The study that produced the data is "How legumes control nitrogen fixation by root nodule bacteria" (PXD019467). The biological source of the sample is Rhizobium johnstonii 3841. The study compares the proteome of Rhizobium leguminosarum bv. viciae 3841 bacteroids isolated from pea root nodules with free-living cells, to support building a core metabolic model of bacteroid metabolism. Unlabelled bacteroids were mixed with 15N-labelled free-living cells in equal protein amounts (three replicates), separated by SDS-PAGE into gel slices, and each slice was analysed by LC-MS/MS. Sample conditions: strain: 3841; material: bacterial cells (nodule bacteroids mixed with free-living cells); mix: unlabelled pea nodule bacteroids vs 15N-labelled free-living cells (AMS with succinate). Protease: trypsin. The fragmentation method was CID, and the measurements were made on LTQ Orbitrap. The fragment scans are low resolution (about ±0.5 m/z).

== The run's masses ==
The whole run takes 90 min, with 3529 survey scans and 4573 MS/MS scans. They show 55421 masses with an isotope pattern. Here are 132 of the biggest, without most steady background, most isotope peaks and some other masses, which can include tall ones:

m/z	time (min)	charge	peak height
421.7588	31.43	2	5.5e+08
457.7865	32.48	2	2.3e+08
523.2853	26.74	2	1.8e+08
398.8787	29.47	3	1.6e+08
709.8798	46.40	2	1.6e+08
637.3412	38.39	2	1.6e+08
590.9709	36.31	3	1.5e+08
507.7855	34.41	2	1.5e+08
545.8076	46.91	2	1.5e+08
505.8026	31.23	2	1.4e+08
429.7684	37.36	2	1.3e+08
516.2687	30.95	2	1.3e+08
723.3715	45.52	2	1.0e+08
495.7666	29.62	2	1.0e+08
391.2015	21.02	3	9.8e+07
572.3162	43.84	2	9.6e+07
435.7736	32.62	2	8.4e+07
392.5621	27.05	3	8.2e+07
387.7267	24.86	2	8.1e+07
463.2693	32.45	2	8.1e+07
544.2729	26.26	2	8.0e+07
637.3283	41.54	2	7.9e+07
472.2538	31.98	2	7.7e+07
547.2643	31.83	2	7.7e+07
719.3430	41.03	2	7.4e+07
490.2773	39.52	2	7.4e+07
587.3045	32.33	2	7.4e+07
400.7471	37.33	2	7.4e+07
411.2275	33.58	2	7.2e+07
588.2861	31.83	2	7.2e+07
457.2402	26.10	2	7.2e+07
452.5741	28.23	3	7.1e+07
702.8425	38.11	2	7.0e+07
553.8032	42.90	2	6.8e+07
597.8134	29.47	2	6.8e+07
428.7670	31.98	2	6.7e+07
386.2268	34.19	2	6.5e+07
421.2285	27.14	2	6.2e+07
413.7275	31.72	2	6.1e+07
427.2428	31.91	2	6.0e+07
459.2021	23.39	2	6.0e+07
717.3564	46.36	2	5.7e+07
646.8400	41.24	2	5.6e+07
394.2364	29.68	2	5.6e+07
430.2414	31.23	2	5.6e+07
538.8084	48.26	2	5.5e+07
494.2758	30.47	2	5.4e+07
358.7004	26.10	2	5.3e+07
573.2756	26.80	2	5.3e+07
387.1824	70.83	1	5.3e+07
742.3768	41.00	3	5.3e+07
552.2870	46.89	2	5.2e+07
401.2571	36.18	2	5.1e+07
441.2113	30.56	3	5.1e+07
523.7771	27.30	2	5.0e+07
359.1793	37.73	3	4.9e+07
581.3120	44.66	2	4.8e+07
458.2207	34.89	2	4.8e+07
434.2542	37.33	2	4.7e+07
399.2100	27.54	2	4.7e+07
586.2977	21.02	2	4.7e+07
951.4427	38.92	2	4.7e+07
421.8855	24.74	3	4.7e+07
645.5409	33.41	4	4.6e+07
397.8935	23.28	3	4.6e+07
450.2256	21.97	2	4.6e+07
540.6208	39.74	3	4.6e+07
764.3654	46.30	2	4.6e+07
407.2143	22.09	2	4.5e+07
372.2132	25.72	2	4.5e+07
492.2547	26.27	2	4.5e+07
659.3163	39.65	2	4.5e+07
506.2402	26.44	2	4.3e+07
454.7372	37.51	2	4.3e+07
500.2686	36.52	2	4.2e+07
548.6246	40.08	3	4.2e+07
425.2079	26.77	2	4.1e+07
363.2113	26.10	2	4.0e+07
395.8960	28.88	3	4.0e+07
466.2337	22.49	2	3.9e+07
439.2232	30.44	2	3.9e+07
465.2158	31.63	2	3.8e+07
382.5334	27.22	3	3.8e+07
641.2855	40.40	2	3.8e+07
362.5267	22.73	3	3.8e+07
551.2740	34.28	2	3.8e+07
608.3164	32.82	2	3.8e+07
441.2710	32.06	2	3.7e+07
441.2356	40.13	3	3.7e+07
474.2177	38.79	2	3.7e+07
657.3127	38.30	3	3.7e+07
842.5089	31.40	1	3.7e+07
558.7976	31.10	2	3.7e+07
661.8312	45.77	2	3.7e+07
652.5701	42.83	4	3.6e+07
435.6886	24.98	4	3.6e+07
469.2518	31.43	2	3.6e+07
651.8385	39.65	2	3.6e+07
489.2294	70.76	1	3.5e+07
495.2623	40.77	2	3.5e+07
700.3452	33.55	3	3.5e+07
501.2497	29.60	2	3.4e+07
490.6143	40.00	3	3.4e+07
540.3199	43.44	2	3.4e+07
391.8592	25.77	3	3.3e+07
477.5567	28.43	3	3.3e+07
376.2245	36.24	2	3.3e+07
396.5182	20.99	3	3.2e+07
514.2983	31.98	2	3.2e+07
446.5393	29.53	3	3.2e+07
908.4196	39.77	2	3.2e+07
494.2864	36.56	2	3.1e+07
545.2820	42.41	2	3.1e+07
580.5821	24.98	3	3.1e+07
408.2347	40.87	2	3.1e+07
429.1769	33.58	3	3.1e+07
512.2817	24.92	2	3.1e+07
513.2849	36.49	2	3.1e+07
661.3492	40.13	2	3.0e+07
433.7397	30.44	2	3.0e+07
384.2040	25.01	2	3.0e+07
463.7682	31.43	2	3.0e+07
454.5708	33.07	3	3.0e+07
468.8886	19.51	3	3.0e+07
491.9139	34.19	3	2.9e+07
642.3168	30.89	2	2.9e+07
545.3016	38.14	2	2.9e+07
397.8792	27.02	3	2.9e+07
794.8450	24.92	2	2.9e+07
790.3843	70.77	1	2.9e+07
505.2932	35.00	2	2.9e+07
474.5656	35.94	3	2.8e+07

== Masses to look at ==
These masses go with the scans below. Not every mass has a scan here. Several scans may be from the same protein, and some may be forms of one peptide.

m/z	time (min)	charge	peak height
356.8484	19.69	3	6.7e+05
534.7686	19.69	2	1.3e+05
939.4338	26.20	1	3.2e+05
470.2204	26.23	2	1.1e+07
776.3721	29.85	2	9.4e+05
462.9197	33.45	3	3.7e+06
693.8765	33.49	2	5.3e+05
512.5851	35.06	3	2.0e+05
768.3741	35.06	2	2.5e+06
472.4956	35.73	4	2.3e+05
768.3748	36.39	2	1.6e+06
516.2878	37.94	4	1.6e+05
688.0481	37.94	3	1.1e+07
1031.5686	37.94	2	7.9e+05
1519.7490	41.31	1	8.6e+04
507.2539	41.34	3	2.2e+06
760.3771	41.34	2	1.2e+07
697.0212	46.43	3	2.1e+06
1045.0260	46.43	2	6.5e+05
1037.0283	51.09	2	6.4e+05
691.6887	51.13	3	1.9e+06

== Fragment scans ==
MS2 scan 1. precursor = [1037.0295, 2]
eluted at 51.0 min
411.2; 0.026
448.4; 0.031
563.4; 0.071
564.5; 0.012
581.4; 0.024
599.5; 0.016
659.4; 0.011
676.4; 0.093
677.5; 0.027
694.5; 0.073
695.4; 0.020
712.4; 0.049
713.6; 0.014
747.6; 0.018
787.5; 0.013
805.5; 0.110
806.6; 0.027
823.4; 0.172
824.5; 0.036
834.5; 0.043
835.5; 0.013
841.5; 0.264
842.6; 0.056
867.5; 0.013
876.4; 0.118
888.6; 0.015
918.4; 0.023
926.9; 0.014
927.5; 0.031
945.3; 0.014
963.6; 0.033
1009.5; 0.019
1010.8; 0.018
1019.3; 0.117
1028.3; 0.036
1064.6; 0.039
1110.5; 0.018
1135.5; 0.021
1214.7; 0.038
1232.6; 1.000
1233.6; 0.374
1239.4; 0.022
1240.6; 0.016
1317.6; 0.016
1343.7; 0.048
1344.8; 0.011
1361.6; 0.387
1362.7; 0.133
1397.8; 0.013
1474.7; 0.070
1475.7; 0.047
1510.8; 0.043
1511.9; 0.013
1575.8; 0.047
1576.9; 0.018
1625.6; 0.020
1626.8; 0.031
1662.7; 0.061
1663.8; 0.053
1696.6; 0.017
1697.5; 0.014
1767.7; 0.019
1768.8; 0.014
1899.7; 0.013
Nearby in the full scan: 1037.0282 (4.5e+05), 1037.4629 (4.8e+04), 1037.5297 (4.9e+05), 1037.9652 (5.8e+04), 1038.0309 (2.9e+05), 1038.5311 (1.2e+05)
Best match: SPLLSTLEPATESAIDAAMR, very strong
Ion assignments:
411.2	b4
448.4	y4
563.4	y5
564.5	y5 isotope
581.4	b6-H2O
676.4	y6
677.5	y6 isotope
694.5	b7-H2O
695.4	b7-H2O isotope
712.4	b7
713.6	b7 isotope
823.4	b8-H2O
824.5	b8-H2O isotope
834.5	y8
835.5	y8 isotope
841.5	b8
842.6	b8 isotope
963.6	y9
1064.6	y10
1135.5	y11
1214.7	y12-H2O
1232.6	y12
1233.6	y12 isotope
1343.7	y13-H2O
1344.8	y13-H2O isotope
1361.6	y13
1362.7	y13 isotope
1397.8	b14
1474.7	y14
1475.7	y14 isotope
1510.8	b15
1511.9	b15 isotope
1575.8	y15
1576.9	y15 isotope

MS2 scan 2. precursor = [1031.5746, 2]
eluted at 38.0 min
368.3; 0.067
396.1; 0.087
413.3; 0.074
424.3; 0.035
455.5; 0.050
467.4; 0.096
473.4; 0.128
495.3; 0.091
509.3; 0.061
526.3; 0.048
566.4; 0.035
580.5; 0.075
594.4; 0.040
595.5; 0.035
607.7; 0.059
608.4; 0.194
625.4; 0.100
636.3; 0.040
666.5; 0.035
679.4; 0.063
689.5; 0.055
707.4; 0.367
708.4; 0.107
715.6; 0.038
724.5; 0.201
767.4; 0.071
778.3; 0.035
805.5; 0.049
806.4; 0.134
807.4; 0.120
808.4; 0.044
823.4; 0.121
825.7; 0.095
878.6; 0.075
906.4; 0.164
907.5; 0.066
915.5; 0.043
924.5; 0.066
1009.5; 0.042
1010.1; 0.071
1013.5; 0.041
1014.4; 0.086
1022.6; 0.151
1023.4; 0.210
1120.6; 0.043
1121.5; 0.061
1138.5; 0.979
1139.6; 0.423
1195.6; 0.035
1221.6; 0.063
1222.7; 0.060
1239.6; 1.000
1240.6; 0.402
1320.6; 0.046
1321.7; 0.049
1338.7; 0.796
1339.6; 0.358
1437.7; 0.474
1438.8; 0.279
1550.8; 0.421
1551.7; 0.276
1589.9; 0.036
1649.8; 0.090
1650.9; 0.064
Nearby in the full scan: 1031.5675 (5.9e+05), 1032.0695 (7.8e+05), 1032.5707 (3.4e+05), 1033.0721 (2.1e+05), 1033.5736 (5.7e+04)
Best match: VGANAVLVVTPYYNKPTQK, very strong
Ion assignments:
396.1	b5-NH3
473.4	y4
495.3	b6-NH3
608.4	b7-NH3
625.4	b7
707.4	b8-NH3
708.4	b8-NH3 isotope
724.5	b8
805.5	b9-H2O
806.4	b9-NH3
823.4	b9
825.7	y14++
878.6	y7
906.4	b10-H2O
924.5	b10
1022.6	parent-H2O++
1120.6	y9-H2O
1121.5	y9-NH3
1138.5	y9
1139.6	y9 isotope
1221.6	y10-H2O
1222.7	y10-H2O isotope
1239.6	y10
1240.6	y10 isotope
1320.6	y11-H2O
1321.7	y11-NH3
1338.7	y11
1339.6	y11 isotope
1437.7	y12
1438.8	y12 isotope
1550.8	y13
1551.7	y13 isotope
1589.9	b15
1649.8	y14
1650.9	y14 isotope

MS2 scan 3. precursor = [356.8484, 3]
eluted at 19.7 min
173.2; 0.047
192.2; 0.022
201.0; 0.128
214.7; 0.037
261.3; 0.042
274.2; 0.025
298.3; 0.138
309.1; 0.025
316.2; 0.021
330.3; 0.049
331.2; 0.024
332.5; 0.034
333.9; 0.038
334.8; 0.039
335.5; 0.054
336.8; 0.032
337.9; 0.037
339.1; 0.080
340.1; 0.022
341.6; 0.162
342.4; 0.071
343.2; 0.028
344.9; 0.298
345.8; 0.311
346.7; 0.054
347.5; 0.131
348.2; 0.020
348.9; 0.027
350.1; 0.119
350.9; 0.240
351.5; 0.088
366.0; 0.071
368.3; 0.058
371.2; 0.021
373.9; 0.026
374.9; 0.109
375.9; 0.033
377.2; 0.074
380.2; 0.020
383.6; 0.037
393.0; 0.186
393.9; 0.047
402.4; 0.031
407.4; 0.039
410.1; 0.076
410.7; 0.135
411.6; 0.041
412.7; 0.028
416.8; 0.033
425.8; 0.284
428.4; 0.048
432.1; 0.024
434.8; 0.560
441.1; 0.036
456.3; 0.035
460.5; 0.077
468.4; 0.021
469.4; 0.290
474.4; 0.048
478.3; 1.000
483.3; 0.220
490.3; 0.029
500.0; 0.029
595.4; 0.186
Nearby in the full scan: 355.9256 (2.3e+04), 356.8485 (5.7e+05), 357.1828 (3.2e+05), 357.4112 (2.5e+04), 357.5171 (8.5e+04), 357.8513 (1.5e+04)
Best match: ISDGTPDHVK, very strong
Ion assignments:
201.0	b2
298.3	y5++ or b3-H2O
316.2	b3
350.9	parent-H2O+++
425.8	y8-H2O++
434.8	y8++
469.4	y9-H2O++
478.3	y9++
595.4	y5

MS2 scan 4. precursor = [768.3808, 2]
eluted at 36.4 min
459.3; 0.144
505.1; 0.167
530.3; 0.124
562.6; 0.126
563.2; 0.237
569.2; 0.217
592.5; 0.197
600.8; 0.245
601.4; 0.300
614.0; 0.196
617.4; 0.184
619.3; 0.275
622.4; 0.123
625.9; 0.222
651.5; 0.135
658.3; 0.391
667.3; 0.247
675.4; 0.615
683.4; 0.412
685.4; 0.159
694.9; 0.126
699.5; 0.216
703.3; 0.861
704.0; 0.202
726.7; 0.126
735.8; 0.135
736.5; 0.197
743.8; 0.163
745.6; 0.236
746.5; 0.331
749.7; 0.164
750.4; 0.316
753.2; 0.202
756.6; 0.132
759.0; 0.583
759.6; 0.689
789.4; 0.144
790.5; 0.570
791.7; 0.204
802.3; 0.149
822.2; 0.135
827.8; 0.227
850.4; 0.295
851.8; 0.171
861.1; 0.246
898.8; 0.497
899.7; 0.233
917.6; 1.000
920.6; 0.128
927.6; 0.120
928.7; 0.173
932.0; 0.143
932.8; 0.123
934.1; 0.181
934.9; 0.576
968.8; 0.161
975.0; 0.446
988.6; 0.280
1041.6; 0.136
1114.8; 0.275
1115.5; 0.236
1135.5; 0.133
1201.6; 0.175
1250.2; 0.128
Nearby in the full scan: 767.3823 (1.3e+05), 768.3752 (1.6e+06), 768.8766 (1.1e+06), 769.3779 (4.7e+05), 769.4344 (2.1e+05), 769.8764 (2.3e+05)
Best match: SVVDM(ox)APETMGALAK, strong
Ion assignments:
459.3	y5
530.3	b5-H2O
601.4	b6-H2O
619.3	b6
625.9	y12++
675.4	y13++
759.6	parent-H2O++
917.6	y9
988.6	y10
1135.5	y11

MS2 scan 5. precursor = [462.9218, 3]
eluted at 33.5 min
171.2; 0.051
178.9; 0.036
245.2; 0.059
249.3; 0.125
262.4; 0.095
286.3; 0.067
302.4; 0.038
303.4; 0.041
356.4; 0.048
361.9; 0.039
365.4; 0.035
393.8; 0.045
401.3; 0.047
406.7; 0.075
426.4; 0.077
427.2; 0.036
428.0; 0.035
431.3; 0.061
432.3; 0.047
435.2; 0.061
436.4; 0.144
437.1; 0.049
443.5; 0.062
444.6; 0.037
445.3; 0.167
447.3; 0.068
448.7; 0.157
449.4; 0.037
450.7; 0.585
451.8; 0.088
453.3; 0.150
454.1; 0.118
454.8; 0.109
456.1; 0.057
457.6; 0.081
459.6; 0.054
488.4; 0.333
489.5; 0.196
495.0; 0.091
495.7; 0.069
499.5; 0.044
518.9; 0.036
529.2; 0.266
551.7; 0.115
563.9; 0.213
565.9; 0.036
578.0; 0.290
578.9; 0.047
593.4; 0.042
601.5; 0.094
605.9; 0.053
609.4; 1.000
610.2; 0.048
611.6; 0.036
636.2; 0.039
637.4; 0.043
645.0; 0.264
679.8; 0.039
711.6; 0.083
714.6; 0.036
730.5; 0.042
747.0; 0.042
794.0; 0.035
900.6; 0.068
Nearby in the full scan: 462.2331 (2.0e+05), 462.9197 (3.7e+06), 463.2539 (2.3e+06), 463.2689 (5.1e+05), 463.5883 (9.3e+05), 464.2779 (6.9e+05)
Best match: VADIHHLLPESR, very strong
Ion assignments:
171.2	b2
262.4	y2
286.3	b3
393.8	b7++
426.4	y7++
450.7	b8++
488.4	y4
495.0	y8++
551.7	y9++
601.5	y5
714.6	y6

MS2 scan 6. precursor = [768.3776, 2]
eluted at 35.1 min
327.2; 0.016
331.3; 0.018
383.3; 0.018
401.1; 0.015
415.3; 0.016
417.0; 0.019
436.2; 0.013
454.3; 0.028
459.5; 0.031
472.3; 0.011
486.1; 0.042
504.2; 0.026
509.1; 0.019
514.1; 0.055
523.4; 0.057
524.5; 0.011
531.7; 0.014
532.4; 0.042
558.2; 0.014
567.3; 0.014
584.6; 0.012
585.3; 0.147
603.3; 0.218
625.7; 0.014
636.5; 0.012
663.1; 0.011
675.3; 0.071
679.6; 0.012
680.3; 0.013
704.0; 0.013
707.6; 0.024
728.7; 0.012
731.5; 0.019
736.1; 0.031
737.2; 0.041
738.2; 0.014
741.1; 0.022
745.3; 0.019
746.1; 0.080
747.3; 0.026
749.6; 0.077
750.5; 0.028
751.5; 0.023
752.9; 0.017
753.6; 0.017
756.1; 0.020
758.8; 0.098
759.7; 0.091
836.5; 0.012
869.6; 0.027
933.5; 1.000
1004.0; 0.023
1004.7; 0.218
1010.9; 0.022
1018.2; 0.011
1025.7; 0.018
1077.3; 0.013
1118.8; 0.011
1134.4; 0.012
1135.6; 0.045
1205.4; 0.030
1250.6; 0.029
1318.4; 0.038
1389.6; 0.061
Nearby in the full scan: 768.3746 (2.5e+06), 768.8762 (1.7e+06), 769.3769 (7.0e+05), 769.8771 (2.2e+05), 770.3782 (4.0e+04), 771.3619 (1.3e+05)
Same precursor as scan 4. A modification may sit on another residue here, which would move the fragments between the two sites. Recurring here: scan 4's y5, y11 and y13++.
Best match: SVVDMAPETM(ox)GALAK, very strong
Ion assignments:
459.5	y5
504.2	a5
514.1	b5-H2O
532.4	b5
585.3	b6-H2O
603.3	b6
675.3	y13++
707.6	y7
933.5	y9
1004.7	y10
1135.6	y11
1205.4	b12
1250.6	y12
1389.6	b14

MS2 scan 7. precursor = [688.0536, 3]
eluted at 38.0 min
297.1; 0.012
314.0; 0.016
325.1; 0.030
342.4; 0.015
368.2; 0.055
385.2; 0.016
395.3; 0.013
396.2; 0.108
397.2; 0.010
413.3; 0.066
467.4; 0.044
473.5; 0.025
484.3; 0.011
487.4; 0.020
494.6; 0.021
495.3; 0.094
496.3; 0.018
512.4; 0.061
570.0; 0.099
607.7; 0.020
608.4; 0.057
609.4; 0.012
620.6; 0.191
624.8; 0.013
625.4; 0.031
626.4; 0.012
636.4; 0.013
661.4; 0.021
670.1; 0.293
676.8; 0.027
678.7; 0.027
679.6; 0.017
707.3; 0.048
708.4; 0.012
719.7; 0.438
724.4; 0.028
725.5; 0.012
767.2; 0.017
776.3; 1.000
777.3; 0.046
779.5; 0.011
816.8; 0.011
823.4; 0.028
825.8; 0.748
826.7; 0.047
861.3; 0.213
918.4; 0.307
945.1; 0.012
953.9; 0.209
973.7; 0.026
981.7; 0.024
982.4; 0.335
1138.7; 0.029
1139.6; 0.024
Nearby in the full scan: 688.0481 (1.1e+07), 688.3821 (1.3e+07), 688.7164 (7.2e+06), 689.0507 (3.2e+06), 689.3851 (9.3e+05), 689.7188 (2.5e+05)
The same neutral mass as scan 2, at another charge and at about the same time. Recurring here: that scan's b7, b8, y4, y9 and y14++.
Best match: VGANAVLVVTPYYNKPTQK, very strong
Ion assignments:
325.1	b4-NH3
396.2	b5-NH3
397.2	b5-NH3 isotope
413.3	b5
473.5	y4
495.3	b6-NH3
496.3	b6-NH3 isotope
512.4	b6
570.0	y9++
608.4	b7-NH3
609.4	b7-NH3 isotope
620.6	y10++
625.4	b7
626.4	b7 isotope
670.1	y11++
719.7	y12++
724.4	b8
725.5	b8 isotope
776.3	y13++
825.8	y14++
861.3	y15++
918.4	y16++
953.9	y17++
982.4	y18++
1138.7	y9
1139.6	y9 isotope

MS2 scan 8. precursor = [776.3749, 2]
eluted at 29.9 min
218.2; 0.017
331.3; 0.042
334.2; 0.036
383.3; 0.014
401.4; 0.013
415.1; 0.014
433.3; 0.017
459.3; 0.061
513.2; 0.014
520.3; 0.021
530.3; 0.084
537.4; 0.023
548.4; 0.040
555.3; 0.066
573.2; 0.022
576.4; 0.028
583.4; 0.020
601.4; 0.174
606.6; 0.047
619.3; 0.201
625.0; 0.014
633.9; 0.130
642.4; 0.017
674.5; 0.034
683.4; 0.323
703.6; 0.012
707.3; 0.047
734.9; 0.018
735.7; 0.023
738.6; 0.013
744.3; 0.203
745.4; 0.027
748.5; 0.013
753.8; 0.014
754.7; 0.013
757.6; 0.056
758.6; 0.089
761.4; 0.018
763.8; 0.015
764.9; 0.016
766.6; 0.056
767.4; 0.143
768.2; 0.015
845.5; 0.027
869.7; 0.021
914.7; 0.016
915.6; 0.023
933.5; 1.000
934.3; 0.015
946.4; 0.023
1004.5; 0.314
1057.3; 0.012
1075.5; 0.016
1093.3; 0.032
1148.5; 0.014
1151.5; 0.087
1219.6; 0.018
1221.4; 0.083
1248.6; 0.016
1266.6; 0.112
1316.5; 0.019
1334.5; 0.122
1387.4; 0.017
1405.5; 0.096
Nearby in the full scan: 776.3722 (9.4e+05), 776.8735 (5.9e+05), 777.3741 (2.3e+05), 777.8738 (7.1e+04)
Relative to scan 4, this peptide measures about 15.99 Da heavier. Shared peaks include that scan's b6 and y5. Moved by the same mass, divided by the ion's charge: that scan's y9 to 933.5, y10 to 1004.5, y11 to 1151.5, y12++ to 633.9, y13++ to 683.4.
Best match: SVVDM(ox)APETM(ox)GALAK, very strong
Ion assignments:
218.2	y2
331.3	y3
459.3	y5
520.3	a5
530.3	b5-H2O
548.4	b5
576.4	y11++
601.4	b6-H2O
619.3	b6
633.9	y12++
674.5	y13-H2O++
683.4	y13++
707.3	y7
767.4	parent-H2O++
845.5	b8
933.5	y9
934.3	y9 isotope
946.4	b9
1004.5	y10
1075.5	b10-H2O
1093.3	b10
1151.5	y11
1221.4	b12
1266.6	y12
1334.5	b13
1405.5	b14

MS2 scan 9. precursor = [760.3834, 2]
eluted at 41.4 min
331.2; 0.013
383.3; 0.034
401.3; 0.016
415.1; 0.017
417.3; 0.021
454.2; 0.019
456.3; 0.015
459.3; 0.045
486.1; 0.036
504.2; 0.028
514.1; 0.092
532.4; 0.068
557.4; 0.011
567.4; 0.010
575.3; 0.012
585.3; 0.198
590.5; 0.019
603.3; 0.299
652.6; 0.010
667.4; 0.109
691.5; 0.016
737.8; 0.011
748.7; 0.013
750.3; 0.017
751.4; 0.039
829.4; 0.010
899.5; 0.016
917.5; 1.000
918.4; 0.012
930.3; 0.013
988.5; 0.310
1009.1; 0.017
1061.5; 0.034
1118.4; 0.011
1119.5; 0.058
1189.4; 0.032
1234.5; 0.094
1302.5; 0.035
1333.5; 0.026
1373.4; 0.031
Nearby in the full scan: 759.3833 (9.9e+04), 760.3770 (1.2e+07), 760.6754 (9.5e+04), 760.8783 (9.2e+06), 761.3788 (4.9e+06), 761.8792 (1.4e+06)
Compared with scan 6, this peptide measures about 15.99 Da lighter. Recurring here: scan 6's b5, b6 and y5. Moved by the same mass: scan 6's b12 to 1189.4, y9 to 917.5, y10 to 988.5, y11 to 1119.5, y12 to 1234.5.
Best match: SVVDMAPETMGALAK, very strong
Ion assignments:
331.2	y3
383.3	b4-H2O
459.3	y5
504.2	a5
514.1	b5-H2O
532.4	b5
585.3	b6-H2O
603.3	b6
667.4	y13++
751.4	parent-H2O++
829.4	b8
917.5	y9
918.4	y9 isotope
988.5	y10
1061.5	b10
1119.5	y11
1189.4	b12
1234.5	y12
1302.5	b13

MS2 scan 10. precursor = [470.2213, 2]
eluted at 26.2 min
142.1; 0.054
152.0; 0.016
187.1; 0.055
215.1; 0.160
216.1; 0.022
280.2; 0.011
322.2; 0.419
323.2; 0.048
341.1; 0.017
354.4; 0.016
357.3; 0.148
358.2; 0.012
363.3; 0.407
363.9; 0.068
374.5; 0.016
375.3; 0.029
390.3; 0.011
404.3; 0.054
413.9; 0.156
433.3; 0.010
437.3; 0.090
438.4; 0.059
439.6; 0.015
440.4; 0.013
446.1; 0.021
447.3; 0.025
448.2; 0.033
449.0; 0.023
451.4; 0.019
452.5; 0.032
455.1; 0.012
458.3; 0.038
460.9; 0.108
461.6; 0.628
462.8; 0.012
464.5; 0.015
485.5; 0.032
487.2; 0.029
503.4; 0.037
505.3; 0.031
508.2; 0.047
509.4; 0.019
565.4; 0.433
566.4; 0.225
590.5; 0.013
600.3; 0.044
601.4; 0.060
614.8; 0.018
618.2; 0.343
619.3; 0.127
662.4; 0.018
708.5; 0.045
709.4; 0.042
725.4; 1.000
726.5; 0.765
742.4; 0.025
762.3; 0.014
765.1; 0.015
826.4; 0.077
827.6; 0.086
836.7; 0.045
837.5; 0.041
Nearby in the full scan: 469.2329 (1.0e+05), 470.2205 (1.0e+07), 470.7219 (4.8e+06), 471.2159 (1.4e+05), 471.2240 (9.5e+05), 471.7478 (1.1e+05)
Best match: ITC(cam)GADFR, very strong
Ion assignments:
187.1	a2
215.1	b2
322.2	y2
357.3	b3-H2O
358.2	b3-H2O isotope
363.3	y6++
375.3	b3
404.3	a4
413.9	y7++
437.3	y3
461.6	parent-H2O++
508.2	y4
509.4	y4 isotope
565.4	y5
600.3	b6-H2O
618.2	b6
619.3	b6 isotope
725.4	y6
826.4	y7

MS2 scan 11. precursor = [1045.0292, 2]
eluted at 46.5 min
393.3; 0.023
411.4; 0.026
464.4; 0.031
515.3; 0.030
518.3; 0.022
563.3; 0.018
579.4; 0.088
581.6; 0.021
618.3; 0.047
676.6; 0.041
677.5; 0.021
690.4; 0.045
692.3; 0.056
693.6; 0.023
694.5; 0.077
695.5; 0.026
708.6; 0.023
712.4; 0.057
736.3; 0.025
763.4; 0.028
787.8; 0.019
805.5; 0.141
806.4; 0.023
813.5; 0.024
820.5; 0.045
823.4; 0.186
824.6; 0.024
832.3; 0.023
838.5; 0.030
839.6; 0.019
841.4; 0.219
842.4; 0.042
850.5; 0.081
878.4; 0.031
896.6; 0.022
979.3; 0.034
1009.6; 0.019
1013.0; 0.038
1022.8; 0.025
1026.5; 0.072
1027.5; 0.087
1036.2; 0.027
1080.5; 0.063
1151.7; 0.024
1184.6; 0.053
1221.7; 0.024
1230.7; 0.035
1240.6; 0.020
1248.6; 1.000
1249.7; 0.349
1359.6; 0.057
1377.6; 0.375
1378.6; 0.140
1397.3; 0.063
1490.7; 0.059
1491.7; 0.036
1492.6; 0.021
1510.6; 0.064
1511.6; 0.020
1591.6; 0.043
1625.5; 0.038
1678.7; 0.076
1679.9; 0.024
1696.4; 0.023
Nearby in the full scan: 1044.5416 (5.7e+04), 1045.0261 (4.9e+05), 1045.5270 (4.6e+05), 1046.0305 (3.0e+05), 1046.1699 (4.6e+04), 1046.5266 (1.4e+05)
Against scan 1, the neutral mass is about 16.00 Da heavier. Recurring here: that scan's b4, b7 and b8. Moved by the same mass: that scan's y5 to 579.4, y6 to 692.3, y8 to 850.5, y9 to 979.3, y10 to 1080.5.
Best match: SPLLSTLEPATESAIDAAM(ox)R, very strong
Ion assignments:
411.4	b4
579.4	y5
692.3	y6
694.5	b7-H2O
695.5	b7-H2O isotope
712.4	b7
763.4	y7
813.5	a8
823.4	b8-H2O
824.6	b8-H2O isotope
832.3	y8-H2O
841.4	b8
842.4	b8 isotope
850.5	y8
896.6	y17++
979.3	y9
1009.6	b10
1036.2	parent-H2O++
1080.5	y10
1221.7	b12-H2O
1248.6	y12
1249.7	y12 isotope
1359.6	y13-H2O
1377.6	y13
1378.6	y13 isotope
1490.7	y14
1491.7	y14 isotope
1591.6	y15

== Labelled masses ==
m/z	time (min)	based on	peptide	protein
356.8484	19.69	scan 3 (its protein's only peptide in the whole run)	ISDGTPDHVK	BraF (rests on one peptide)
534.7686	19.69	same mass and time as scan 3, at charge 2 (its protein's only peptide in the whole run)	ISDGTPDHVK	BraF (rests on one peptide)
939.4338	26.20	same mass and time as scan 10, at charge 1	ITC(cam)GADFR	mosA
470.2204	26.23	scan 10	ITC(cam)GADFR	mosA
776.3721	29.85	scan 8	SVVDM(ox)APETM(ox)GALAK	mosA
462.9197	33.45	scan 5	VADIHHLLPESR	prephenate dehydratase (Q1MN24)
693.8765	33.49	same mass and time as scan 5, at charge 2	VADIHHLLPESR	prephenate dehydratase (Q1MN24)
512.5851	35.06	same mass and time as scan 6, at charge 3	SVVDMAPETM(ox)GALAK	mosA
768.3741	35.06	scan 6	SVVDMAPETM(ox)GALAK	mosA
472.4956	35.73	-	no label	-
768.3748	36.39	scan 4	SVVDM(ox)APETMGALAK	mosA
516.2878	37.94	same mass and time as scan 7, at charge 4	VGANAVLVVTPYYNKPTQK	mosA
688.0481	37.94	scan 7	VGANAVLVVTPYYNKPTQK	mosA
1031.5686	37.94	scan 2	VGANAVLVVTPYYNKPTQK	mosA
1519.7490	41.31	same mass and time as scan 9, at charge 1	SVVDMAPETMGALAK	mosA
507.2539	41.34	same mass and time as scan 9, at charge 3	SVVDMAPETMGALAK	mosA
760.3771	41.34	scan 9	SVVDMAPETMGALAK	mosA
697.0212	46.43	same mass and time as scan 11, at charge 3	SPLLSTLEPATESAIDAAM(ox)R	mosA
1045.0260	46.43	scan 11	SPLLSTLEPATESAIDAAM(ox)R	mosA
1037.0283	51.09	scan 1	SPLLSTLEPATESAIDAAMR	mosA
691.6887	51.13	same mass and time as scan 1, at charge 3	SPLLSTLEPATESAIDAAMR	mosA

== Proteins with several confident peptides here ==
- Scans 1, 2, 4, 6, 7, 8, 9, 10 and 11: 4 peptides of 4-hydroxy-tetrahydrodipicolinate synthase (mosA, Q1MJ63). These scans cover residues 95-113, 139-153, 176-183 and 269-288 of its 294 residues.